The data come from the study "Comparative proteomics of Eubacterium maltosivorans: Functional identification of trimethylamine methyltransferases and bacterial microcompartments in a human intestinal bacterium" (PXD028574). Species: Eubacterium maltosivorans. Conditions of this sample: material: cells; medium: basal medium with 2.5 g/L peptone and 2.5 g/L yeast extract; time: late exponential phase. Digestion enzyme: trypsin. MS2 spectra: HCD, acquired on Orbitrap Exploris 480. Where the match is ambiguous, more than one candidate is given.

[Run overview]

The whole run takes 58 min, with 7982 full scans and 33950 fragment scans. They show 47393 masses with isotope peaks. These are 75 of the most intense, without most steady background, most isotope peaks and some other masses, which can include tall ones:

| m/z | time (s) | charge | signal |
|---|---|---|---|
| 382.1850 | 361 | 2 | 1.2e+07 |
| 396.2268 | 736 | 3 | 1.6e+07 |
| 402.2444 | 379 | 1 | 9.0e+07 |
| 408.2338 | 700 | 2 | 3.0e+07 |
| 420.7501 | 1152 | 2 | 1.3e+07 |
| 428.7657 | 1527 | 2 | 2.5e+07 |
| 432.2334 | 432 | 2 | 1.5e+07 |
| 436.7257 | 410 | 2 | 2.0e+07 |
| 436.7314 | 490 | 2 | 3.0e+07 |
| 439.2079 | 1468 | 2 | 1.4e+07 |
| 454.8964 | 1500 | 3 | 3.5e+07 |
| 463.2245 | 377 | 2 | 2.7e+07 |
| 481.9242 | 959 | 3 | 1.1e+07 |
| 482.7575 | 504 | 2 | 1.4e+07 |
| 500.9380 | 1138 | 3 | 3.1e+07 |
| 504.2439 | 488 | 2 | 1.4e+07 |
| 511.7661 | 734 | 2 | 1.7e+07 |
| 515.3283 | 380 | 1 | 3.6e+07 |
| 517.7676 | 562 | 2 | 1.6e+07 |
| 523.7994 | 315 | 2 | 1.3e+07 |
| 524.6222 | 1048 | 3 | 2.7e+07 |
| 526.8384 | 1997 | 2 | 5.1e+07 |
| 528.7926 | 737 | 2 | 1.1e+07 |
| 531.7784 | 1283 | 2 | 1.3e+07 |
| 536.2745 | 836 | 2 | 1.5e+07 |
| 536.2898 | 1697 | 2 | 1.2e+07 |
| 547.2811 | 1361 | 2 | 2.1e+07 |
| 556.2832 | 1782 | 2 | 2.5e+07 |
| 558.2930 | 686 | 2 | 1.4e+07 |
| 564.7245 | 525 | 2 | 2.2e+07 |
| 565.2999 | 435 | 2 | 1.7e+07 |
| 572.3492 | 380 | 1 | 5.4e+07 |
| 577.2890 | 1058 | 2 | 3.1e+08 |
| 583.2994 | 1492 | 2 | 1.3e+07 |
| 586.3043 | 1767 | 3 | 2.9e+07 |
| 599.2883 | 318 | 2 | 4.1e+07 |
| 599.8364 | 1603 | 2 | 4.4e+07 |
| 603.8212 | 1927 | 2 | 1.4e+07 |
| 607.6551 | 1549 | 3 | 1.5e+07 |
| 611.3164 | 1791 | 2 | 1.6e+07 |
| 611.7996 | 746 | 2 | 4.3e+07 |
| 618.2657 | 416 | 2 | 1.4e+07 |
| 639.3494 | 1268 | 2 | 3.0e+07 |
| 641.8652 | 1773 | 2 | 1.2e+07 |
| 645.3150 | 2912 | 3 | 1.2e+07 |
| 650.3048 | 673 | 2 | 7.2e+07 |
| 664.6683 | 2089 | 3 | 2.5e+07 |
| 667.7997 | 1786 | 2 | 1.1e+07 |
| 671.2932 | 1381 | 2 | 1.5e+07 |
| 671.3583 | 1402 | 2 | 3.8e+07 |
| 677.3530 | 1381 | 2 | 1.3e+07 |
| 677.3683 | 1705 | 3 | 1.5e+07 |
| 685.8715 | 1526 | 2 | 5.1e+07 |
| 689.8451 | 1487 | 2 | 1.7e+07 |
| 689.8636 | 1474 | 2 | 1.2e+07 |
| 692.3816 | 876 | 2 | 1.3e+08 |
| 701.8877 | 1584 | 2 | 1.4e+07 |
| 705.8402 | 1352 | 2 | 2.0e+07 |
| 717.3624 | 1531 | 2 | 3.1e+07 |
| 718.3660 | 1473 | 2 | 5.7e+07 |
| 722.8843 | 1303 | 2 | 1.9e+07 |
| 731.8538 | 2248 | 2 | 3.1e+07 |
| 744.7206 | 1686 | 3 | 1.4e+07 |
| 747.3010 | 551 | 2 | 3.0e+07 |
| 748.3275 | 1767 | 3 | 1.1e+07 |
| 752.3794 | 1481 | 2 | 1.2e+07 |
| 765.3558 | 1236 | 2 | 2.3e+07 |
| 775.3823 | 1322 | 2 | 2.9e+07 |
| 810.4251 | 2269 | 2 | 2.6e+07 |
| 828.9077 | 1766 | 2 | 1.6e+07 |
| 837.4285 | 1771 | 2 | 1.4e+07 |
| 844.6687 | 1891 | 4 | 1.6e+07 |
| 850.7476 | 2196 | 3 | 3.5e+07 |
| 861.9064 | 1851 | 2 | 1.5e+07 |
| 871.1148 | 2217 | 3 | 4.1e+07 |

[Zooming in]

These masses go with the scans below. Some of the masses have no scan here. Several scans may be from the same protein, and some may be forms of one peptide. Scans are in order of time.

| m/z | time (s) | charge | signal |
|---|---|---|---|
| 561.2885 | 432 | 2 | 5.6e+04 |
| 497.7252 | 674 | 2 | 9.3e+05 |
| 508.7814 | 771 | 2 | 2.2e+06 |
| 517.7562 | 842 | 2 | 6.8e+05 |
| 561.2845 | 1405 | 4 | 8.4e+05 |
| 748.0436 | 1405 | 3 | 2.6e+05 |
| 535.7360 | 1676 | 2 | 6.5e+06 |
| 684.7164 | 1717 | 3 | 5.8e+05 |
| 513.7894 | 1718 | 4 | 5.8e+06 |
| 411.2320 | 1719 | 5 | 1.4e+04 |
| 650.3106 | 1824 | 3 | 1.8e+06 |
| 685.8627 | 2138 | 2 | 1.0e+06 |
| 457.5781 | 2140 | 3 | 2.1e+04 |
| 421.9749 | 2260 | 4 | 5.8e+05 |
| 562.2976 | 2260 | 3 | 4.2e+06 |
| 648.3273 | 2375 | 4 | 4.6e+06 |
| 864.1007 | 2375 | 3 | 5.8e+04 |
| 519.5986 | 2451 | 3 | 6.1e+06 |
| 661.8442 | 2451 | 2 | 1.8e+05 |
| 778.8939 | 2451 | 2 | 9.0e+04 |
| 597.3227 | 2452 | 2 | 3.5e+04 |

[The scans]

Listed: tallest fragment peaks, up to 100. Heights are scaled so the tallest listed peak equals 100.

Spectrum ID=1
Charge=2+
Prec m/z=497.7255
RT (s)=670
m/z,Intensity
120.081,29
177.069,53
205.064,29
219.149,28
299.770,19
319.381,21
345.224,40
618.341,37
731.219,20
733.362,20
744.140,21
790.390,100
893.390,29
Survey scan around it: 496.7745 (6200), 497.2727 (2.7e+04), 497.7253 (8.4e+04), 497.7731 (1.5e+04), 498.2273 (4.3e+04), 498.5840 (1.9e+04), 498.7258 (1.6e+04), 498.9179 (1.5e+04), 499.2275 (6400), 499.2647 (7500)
Assignment: TCGDC[+71.0371]VLGR (moderate)
From: 5,10-methylenetetrahydrofolate reductase (CPZ25_011930, A0A4P9C970), if the peptide is right
Ion assignments: a2 177.069; b2 205.064; y3 345.224; y5 618.341; y6 733.362; y7 790.390; y8 893.390

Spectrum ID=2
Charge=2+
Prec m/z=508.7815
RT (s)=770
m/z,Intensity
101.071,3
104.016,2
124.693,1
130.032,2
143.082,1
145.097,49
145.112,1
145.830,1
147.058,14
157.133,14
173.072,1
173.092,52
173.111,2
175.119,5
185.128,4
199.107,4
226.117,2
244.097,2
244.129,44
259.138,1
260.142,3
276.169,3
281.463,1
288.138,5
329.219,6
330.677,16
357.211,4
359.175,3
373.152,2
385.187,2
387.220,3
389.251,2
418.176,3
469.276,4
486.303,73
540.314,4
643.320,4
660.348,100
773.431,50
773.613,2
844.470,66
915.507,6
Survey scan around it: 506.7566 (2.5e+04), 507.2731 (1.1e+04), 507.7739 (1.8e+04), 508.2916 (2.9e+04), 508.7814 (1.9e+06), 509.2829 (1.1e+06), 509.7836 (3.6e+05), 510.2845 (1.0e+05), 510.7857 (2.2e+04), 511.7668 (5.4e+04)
Assignment: TAAIC[+71.0371]PITR (strong)
From: 5,10-methylenetetrahydrofolate reductase (CPZ25_011930, A0A4P9C970)
Ion assignments: int(AA) 143.082; a2 145.097; int(AI-CO) 157.133; b2 173.092; y1 175.119; int(AI) 185.128; b3-H2O 226.117; b3 244.129; y2-NH3 259.138; int(IC[+71.0371]-CO) 260.142; y2 276.169; int(IC[+71.0371]) 288.138; a4 329.219; y5++ 330.677; b4 357.211; int(AIC[+71.0371]) 359.175; int(IC[+71.0371]P) 385.187; y6++ 387.220; y3 389.251; y4-NH3 469.276; y4 486.303; y5-NH3 643.320; y5 660.348; y6 773.431; y7 844.470; y8 915.507

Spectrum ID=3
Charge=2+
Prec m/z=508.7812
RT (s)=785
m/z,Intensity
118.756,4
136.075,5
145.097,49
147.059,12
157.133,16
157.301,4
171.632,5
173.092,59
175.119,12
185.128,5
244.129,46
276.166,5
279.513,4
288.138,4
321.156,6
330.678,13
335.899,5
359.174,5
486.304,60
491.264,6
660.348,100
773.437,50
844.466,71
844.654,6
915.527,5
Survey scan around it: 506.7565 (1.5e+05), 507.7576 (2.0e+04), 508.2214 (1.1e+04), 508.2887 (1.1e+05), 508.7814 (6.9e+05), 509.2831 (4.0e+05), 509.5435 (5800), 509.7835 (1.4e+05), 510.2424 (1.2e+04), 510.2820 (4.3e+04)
The same precursor as scan 2 and at about the same time. The peaks in common include that scan's b3, y1, y2, y4, y5, y5++, y6 and y7.
Assignment: TAAIC[+71.0371]PITR (strong)
From: 5,10-methylenetetrahydrofolate reductase (CPZ25_011930, A0A4P9C970)
Ion assignments: a2 145.097; int(AI-CO) 157.133; b2 173.092; y1 175.119; int(AI) 185.128; b3 244.129; y2 276.166; int(IC[+71.0371]) 288.138; y5++ 330.678; int(AIC[+71.0371]) 359.174; y4 486.304; y5 660.348; y6 773.437; y7 844.466

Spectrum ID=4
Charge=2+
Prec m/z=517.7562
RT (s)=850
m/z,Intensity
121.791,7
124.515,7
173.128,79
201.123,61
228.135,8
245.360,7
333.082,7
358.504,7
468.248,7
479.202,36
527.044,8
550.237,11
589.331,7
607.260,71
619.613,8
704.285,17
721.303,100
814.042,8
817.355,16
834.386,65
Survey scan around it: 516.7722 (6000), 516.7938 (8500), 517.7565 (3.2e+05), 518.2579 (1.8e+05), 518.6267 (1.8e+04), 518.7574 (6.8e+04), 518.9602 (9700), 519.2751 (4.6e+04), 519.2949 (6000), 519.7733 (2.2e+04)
Assignment: SLLNGACGGSR (very strong)
From: 5,10-methylenetetrahydrofolate reductase (CPZ25_011930, A0A4P9C970)
Ion assignments: a2 173.128; b2 201.123; int(LN) 228.135; b5-NH3 468.248; y5 479.202; y6 550.237; y7 607.260; y8 721.303; y9-NH3 817.355; y9 834.386

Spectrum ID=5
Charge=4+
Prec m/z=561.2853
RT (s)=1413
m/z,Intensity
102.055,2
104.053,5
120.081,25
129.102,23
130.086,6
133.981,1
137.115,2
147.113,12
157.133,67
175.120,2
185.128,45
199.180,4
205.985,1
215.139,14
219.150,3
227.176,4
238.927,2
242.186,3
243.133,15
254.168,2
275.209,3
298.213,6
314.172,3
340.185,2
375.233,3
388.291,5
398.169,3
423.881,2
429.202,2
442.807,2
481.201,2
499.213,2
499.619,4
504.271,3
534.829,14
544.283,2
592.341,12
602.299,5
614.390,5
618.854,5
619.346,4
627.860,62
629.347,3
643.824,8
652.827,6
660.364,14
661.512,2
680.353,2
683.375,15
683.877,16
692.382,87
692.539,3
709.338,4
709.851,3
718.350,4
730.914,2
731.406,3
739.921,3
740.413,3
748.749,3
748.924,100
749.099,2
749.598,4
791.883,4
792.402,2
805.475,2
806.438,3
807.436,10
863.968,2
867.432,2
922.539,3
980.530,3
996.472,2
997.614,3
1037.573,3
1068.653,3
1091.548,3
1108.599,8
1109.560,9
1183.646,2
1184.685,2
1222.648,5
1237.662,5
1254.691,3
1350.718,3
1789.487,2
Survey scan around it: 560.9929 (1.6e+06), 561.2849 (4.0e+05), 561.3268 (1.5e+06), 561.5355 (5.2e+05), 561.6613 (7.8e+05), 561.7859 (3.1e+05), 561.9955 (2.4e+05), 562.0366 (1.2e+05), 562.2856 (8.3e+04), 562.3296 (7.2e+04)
Assignment: GVKKETYPANDTMFVGETVR (strong)
From: 5,10-methylenetetrahydrofolate reductase (CPZ25_011930, A0A4P9C970)
Ion assignments: imm(E) 102.055; imm(M) 104.053; imm(F) 120.081; a2 129.102; y1 175.120; y3 375.233; y4 504.271; b11++ 602.299; b12-H2O++ 643.824; b12++ 652.827; y6 660.364; b13-H2O++ 709.338; y13-H2O++ 709.851; b13++ 718.350; b14++ 791.883; b7 806.438; y7 807.436
Probable second peptide in the scan: ALLEADANLRPELKK/3 at m/z 560.99, with y1 147.113; b2 185.128; y2 275.209; b3 298.213; y3 388.291; y8 997.614; y9 1068.653

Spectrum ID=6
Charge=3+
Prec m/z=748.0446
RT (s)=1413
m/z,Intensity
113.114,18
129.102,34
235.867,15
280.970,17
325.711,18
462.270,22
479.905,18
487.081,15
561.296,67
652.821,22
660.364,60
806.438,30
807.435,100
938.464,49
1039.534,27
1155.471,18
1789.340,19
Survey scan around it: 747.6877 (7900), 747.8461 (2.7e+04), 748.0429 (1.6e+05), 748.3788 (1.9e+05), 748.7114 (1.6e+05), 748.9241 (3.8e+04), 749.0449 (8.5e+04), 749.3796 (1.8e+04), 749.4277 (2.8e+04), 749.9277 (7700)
Same neutral mass as scan 5, at another charge and at about the same time. The peaks in common include that scan's b7, b12++, y6 and y7.
Assignment: GVKKETYPANDTMFVGETVR (strong)
From: 5,10-methylenetetrahydrofolate reductase (CPZ25_011930, A0A4P9C970)
Ion assignments: a2 129.102; y5 561.296; b12++ 652.821; y6 660.364; b7 806.438; y7 807.435; y8 938.464; y9 1039.534

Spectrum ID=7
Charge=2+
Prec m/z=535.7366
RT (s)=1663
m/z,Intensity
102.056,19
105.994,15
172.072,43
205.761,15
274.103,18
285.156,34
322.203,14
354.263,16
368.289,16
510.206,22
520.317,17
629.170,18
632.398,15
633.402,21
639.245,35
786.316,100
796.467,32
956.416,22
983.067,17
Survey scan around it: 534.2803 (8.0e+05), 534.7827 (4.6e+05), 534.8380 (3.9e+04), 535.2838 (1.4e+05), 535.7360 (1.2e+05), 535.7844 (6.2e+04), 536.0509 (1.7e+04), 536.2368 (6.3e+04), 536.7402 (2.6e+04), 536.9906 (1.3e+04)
Assignment: NGIFEEMCK (very strong)
From: 5,10-methylenetetrahydrofolate reductase (CPZ25_011930, A0A4P9C970)
Ion assignments: imm(E) 102.056; b2 172.072; b3 285.156; y4 510.206; y5 639.245; y6 786.316; y8 956.416

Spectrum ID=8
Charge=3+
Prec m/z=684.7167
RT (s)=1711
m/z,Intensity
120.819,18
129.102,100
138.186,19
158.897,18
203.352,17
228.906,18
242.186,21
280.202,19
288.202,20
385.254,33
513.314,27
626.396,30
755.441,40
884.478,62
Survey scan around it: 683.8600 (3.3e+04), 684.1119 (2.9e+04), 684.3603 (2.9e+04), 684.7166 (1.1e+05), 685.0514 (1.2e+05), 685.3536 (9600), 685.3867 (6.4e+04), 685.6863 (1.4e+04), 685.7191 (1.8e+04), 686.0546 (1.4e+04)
Assignment: LKEQGKEELLEEIQPLR (strong)
From: 5,10-methylenetetrahydrofolate reductase (CPZ25_011930, A0A4P9C970)
Ion assignments: b2 242.186; y2 288.202; y3 385.254; y4 513.314; y5 626.396; y6 755.441; y7 884.478

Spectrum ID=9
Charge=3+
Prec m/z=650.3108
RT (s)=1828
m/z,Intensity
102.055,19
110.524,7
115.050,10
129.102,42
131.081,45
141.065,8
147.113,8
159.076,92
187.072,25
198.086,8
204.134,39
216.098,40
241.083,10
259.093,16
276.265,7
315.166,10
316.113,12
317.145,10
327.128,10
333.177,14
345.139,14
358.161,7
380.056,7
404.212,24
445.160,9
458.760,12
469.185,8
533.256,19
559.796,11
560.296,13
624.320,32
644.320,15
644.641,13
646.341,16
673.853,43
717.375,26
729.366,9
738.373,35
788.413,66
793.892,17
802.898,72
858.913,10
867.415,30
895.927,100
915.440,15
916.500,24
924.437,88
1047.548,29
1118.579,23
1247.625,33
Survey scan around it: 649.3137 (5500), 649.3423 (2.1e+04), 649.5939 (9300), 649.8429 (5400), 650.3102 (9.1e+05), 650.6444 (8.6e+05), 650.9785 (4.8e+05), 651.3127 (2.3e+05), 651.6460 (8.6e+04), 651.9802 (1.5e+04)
Assignment: TGGEEEVEAMKAALEAEGK (very strong)
From: 5,10-methylenetetrahydrofolate reductase (CPZ25_011930, A0A4P9C970)
Ion assignments: imm(E) 102.055; int(GG) 115.050; y1-H2O 129.102; a2 131.081; b2-H2O 141.065; y1 147.113; b2 159.076; int(GE) 187.072; b3-H2O 198.086; y2 204.134; b3 216.098; int(EE-H2O) 241.083; int(EE) 259.093; y3-H2O 315.166; int(GEE) 316.113; a4 317.145; b4-H2O 327.128; y3 333.177; b4 345.139; int(EEV) 358.161; y4 404.212; y9++ 458.760; y5 533.256; y11++ 559.796; y11++ 13C 560.296; y12++ 624.320; prec-NH3+++ 644.641; y6 646.341; y13++ 673.853; y7 717.375; y14-H2O++ 729.366; y14++ 738.373; y8 788.413; y15-H2O++ 793.892; y15++ 802.898; y16-NH3++ 858.913; y16++ 867.415; y17++ 895.927; y18-H2O++ 915.440; y9 916.500; y18++ 924.437; y10 1047.548; y11 1118.579; y12 1247.625

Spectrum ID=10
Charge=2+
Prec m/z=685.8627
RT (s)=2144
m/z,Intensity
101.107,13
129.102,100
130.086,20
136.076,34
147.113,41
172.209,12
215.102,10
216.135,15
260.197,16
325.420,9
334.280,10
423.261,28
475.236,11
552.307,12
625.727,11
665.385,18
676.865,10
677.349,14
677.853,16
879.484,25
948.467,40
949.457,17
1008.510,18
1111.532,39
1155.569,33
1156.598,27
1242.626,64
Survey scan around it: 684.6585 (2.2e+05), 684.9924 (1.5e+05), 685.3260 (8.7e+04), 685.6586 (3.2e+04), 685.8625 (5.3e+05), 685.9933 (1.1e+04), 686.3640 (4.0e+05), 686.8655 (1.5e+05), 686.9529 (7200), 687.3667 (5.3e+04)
Assignment: KSFEDVLEYLK (very strong)
From: 5,10-methylenetetrahydrofolate reductase (CPZ25_011930, A0A4P9C970)
Ion assignments: a1 101.107; y1-H2O 129.102; y1-NH3 130.086; imm(Y) 136.076; y1 147.113; int(DV) 215.102; b2 216.135; y2 260.197; y3 423.261; y4 552.307; y5 665.385; prec-H2O++ 676.865; prec-NH3++ 677.349; prec-NH3++ 13C 677.853; y7 879.484; b8 948.467; b9 1111.532; y10 1242.626

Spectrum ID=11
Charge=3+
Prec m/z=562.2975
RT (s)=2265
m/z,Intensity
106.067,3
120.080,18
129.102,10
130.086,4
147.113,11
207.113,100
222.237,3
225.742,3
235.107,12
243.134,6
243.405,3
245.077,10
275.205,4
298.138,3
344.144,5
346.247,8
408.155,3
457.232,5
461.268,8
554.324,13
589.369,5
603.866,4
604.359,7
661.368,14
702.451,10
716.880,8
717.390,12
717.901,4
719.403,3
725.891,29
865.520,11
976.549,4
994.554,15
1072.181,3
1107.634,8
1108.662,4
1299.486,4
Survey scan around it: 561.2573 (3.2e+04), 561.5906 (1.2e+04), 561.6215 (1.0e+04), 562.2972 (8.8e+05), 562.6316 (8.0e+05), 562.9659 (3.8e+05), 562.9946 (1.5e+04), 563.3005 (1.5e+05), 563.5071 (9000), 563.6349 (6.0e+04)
Assignment: SFEDVLEYLKDAKK (very strong)
From: 5,10-methylenetetrahydrofolate reductase (CPZ25_011930, A0A4P9C970)
Ion assignments: imm(F) 120.080; y1-H2O 129.102; y1-NH3 130.086; y1 147.113; a2 207.113; b2 235.107; int(LE) 243.134; int(ED) 245.077; y2 275.205; int(EDV) 344.144; y3 346.247; int(EDVL) 457.232; y4 461.268; y9++ 554.324; y5 589.369; y10++ 603.866; y11++ 661.368; y6 702.451; y12-H2O++ 716.880; y12-NH3++ 717.390; y12++ 725.891; y7 865.520; y8-H2O 976.549; y8 994.554; y9 1107.634

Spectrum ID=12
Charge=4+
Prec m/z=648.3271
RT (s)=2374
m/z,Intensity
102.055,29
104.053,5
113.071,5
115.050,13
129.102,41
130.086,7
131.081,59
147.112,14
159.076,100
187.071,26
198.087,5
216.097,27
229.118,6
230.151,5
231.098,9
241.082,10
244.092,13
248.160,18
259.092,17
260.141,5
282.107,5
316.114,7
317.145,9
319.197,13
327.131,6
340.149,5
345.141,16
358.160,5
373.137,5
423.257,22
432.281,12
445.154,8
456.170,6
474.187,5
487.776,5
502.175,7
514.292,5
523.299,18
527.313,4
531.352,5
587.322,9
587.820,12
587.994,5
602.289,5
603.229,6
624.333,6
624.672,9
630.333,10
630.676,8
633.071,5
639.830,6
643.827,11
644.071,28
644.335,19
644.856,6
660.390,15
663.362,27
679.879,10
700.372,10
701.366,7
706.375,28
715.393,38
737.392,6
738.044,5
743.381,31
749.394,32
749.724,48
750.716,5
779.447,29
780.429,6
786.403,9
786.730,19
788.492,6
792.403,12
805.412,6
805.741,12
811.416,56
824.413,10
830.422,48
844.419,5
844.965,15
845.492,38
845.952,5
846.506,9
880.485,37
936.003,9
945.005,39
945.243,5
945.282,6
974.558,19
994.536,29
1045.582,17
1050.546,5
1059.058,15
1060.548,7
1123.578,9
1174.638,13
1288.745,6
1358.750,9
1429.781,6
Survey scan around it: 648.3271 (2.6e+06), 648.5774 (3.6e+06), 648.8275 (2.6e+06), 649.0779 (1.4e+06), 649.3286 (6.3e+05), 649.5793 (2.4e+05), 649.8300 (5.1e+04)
Compared with scan 9, the neutral mass is about 641.37 Da heavier. The peaks in common include that scan's b2, b3, b4 and y1. Moved by the same mass: that scan's y3 to 974.558 (y9 here), y4 to 1045.582 (y10 here), y5 to 1174.638 (y11 here), y7 to 1358.750 (y13 here), y8 to 1429.781 (y14 here).
Assignment: TGGEEEVEAMKAALEAEGKEVLATK (very strong)
From: 5,10-methylenetetrahydrofolate reductase (CPZ25_011930, A0A4P9C970)
Ion assignments: imm(E) 102.055; imm(M) 104.053; int(GG) 115.050; y1-H2O 129.102; y1-NH3 130.086; a2 131.081; y1 147.112; b2 159.076; int(GE) 187.071; b3-H2O 198.087; b3 216.097; int(EV) 229.118; y2-H2O 230.151; int(EE-CO) 231.098; int(EE-H2O) 241.082; int(GGE) 244.092; y2 248.160; int(EE) 259.092; int(MK) 260.141; int(GEE) 316.114; a4 317.145; y3 319.197; b4-H2O 327.131; int(EEV-H2O) 340.149; b4 345.141; int(EEV) 358.160; int(GGEE) 373.137; y8++ 423.257; y4 432.281; int(GEEE) 445.154; b5-H2O 456.170; b5 474.187; y9++ 487.776; y10-H2O++ 514.292; y10++ 523.299; y5 531.352; y17+++ 587.322; y11++ 587.820; b6 603.229; y18+++ 630.333; prec-H2O++++ 643.827; prec-NH3++++ 644.071; y6 660.390; y19+++ 663.362; y13++ 679.879; y20+++ 706.375; y14++ 715.393; y21+++ 749.394; y21+++ 13C 749.724; y15++ 779.447; y7 788.492; y22+++ 792.403; y23+++ 811.416; y24+++ 830.422; y16++ 844.965; y17++ 880.485; y18-H2O++ 936.003; y18++ 945.005; y9 974.558; y19++ 994.536; y10 1045.582; y20-NH3++ 1050.546; y20++ 1059.058; y21++ 1123.578; y11 1174.638; y13 1358.750; y14 1429.781

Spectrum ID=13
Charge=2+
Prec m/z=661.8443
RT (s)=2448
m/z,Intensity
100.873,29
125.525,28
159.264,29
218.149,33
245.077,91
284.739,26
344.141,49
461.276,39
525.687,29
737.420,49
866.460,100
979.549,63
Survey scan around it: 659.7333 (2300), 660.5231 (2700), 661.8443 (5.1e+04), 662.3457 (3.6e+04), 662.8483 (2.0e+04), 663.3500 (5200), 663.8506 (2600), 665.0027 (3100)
Assignment: EDVLEYLKDAK (very strong)
From: 5,10-methylenetetrahydrofolate reductase (CPZ25_011930, A0A4P9C970)
Ion assignments: y2 218.149; b2 245.077; b3 344.141; y4 461.276; y6 737.420; y7 866.460; y8 979.549

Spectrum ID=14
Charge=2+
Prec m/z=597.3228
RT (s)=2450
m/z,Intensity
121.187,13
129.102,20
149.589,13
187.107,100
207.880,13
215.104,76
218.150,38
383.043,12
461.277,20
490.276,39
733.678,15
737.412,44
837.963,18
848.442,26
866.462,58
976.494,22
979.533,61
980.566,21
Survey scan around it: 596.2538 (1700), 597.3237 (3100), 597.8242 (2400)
Against scan 13, the neutral mass is about 129.04 Da lighter. The two peak together, so the shorter may have broken off the longer in the ion source. The peaks in common include scan 13's y2, y4, y6, y7 and y8. Moved by the same mass: that scan's b3 to 215.104 (b2 here).
Assignment: DVLEYLKDAK (very strong)
From: 5,10-methylenetetrahydrofolate reductase (CPZ25_011930, A0A4P9C970)
Ion assignments: y1-H2O 129.102; a2 187.107; b2 215.104; y2 218.150; y4 461.277; y8++ 490.276; y6 737.412; y7-H2O 848.442; y7 866.462; b8 976.494; y8 979.533

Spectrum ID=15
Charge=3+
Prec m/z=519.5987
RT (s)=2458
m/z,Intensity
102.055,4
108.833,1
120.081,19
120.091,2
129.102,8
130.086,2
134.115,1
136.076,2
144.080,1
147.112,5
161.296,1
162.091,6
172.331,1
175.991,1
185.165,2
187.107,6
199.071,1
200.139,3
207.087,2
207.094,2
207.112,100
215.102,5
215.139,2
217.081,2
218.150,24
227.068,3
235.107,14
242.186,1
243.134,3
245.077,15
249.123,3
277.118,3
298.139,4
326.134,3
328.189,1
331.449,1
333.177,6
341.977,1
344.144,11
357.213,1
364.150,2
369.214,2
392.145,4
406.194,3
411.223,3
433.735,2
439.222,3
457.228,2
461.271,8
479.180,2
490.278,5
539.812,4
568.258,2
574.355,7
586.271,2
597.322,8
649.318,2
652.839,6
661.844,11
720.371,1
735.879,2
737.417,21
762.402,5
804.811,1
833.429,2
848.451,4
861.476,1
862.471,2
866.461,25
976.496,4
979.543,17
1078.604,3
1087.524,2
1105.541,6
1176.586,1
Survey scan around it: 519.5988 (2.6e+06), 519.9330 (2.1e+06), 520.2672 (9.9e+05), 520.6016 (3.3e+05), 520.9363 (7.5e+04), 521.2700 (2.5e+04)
Compared with scan 11, the neutral mass is about 128.10 Da lighter. Recurring here: that scan's b2 and y1. Shifted by that mass: that scan's y3 to 218.150 (y2 here), y4 to 333.177 (y3 here), y5 to 461.271 (y4 here), y6 to 574.355 (y5 here), y7 to 737.417 (y6 here).
Assignment: SFEDVLEYLKDAK (very strong)
From: 5,10-methylenetetrahydrofolate reductase (CPZ25_011930, A0A4P9C970)
Ion assignments: imm(E) 102.055; imm(F) 120.081; y1-H2O 129.102; y1-NH3 130.086; imm(Y) 136.076; y1 147.112; int(DV-CO) 187.107; y2-H2O 200.139; a2 207.112; int(DV) 215.102; int(LE-CO) 215.139; int(ED-CO) 217.081; y2 218.150; int(ED-H2O) 227.068; b2 235.107; int(LK) 242.186; int(LE) 243.134; int(ED) 245.077; int(FE-CO) 249.123; int(FE) 277.118; int(EDV-H2O) 326.134; int(DVL) 328.189; y3 333.177; int(EDV) 344.144; int(LKD) 357.213; b3 364.150; y6++ 369.214; int(FED) 392.145; int(LEY) 406.194; y7++ 433.735; int(EDVL) 457.228; y4 461.271; b4 479.180; y8++ 490.278; y9++ 539.812; y5 574.355; y10++ 597.322; y11-H2O++ 652.839; y11++ 661.844; y6 737.417; y7-H2O 848.451; y7 866.461; y8 979.543; y9 1078.604

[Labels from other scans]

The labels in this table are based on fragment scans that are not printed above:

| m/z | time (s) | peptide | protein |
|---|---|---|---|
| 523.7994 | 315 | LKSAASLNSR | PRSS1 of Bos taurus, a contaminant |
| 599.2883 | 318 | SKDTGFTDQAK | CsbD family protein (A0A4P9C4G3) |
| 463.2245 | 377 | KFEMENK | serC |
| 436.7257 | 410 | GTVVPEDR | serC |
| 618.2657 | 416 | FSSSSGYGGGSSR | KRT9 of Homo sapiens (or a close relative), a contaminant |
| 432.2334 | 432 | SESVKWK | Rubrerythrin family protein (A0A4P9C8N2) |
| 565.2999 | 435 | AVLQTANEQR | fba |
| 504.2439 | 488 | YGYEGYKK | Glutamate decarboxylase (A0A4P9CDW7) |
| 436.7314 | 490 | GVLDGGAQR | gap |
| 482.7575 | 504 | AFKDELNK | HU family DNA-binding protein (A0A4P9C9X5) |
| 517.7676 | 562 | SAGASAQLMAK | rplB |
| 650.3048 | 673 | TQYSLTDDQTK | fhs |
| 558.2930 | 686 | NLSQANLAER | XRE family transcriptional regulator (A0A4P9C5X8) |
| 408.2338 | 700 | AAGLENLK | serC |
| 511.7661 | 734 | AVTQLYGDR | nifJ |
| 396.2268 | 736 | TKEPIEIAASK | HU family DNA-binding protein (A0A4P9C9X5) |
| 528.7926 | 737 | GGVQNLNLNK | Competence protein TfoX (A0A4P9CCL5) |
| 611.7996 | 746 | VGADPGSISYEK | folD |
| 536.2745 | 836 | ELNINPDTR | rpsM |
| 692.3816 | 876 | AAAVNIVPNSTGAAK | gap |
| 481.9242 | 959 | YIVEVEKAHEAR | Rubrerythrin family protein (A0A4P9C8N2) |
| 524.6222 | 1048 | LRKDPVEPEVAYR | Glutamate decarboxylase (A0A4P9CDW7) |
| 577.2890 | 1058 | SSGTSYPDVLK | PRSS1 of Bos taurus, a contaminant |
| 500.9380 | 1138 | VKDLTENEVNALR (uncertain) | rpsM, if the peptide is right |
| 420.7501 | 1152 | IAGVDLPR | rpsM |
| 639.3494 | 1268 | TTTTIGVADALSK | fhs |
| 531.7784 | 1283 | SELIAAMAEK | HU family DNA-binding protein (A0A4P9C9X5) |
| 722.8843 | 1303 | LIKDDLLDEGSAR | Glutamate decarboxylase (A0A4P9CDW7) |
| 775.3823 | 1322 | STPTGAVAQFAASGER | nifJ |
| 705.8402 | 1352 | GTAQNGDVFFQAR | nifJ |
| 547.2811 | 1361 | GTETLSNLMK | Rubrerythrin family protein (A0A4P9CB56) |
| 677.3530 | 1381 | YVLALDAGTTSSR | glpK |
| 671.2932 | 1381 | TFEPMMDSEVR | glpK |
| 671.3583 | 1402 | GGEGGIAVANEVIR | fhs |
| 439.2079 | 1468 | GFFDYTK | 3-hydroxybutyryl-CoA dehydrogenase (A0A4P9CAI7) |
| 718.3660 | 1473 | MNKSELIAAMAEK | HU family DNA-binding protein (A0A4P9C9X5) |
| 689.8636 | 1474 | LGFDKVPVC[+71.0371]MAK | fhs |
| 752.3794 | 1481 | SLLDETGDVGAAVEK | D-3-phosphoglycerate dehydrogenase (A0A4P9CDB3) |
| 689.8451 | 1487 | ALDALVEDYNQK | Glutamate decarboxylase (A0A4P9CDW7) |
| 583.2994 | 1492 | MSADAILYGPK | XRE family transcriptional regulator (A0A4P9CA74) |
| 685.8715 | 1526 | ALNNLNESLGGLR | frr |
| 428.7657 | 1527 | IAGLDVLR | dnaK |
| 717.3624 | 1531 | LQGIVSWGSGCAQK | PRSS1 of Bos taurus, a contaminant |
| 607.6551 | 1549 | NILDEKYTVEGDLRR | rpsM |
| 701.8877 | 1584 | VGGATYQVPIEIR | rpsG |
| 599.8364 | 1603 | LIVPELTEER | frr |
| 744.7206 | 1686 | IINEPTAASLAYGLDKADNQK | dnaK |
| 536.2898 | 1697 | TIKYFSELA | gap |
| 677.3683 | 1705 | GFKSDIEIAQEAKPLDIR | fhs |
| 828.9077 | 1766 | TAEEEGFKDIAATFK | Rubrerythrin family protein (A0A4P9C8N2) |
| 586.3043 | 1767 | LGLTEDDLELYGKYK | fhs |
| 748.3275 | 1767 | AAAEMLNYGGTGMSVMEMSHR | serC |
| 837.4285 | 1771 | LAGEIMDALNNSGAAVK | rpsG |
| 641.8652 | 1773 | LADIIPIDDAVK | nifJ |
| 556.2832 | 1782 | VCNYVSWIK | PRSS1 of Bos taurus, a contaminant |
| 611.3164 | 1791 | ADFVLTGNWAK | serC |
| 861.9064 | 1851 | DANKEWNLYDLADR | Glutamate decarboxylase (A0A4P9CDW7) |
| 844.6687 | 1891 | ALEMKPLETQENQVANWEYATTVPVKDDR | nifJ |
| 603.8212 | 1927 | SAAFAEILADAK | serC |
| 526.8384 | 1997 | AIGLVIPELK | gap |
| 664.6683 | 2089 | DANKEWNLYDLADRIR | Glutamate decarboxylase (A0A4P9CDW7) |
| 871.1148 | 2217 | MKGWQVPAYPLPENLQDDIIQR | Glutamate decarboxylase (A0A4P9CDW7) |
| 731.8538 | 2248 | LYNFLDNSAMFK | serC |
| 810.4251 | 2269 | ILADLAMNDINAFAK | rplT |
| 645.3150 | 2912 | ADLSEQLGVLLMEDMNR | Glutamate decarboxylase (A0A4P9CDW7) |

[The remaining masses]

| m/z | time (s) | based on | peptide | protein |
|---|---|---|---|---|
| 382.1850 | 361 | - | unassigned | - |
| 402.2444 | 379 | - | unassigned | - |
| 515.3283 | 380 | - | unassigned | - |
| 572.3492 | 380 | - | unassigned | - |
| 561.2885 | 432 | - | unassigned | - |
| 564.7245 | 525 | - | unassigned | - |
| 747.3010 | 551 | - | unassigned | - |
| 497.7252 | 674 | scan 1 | TCGDC[+71.0371]VLGR (uncertain) | 5,10-methylenetetrahydrofolate reductase (A0A4P9C970), if the peptide is right |
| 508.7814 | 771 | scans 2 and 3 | TAAIC[+71.0371]PITR | 5,10-methylenetetrahydrofolate reductase (A0A4P9C970) |
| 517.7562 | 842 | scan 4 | SLLNGACGGSR | 5,10-methylenetetrahydrofolate reductase (A0A4P9C970) |
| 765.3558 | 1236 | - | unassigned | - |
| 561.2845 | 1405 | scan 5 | GVKKETYPANDTMFVGETVR | 5,10-methylenetetrahydrofolate reductase (A0A4P9C970) |
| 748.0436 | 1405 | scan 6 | GVKKETYPANDTMFVGETVR | 5,10-methylenetetrahydrofolate reductase (A0A4P9C970) |
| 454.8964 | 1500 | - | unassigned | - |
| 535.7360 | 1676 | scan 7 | NGIFEEMCK | 5,10-methylenetetrahydrofolate reductase (A0A4P9C970) |
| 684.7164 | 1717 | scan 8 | LKEQGKEELLEEIQPLR | 5,10-methylenetetrahydrofolate reductase (A0A4P9C970) |
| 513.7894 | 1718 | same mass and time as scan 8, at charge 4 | LKEQGKEELLEEIQPLR | 5,10-methylenetetrahydrofolate reductase (A0A4P9C970) |
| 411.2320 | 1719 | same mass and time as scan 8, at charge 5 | LKEQGKEELLEEIQPLR | 5,10-methylenetetrahydrofolate reductase (A0A4P9C970) |
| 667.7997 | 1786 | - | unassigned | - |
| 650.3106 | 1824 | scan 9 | TGGEEEVEAMKAALEAEGK | 5,10-methylenetetrahydrofolate reductase (A0A4P9C970) |
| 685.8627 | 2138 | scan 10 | KSFEDVLEYLK | 5,10-methylenetetrahydrofolate reductase (A0A4P9C970) |
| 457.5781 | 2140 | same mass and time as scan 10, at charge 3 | KSFEDVLEYLK | 5,10-methylenetetrahydrofolate reductase (A0A4P9C970) |
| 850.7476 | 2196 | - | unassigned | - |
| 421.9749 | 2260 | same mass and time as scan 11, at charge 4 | SFEDVLEYLKDAKK | 5,10-methylenetetrahydrofolate reductase (A0A4P9C970) |
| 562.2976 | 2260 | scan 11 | SFEDVLEYLKDAKK | 5,10-methylenetetrahydrofolate reductase (A0A4P9C970) |
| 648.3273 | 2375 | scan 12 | TGGEEEVEAMKAALEAEGKEVLATK | 5,10-methylenetetrahydrofolate reductase (A0A4P9C970) |
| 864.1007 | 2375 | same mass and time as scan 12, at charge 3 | TGGEEEVEAMKAALEAEGKEVLATK | 5,10-methylenetetrahydrofolate reductase (A0A4P9C970) |
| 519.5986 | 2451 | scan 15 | SFEDVLEYLKDAK | 5,10-methylenetetrahydrofolate reductase (A0A4P9C970) |
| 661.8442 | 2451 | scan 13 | EDVLEYLKDAK | 5,10-methylenetetrahydrofolate reductase (A0A4P9C970) |
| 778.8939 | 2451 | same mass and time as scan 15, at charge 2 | SFEDVLEYLKDAK | 5,10-methylenetetrahydrofolate reductase (A0A4P9C970) |
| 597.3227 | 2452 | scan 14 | DVLEYLKDAK | 5,10-methylenetetrahydrofolate reductase (A0A4P9C970) |

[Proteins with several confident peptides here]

- Scans 2, 3, 4, 5, 6, 7, 8, 9, 10, 11, 12, 13, 14 and 15: 12 peptides of 5,10-methylenetetrahydrofolate reductase (CPZ25_011930, A0A4P9C970). These scans cover residues 7-21, 36-60, 103-131, 141-149, 153-163 and 184-200 of its 221 residues. Scan 1 may belong here too.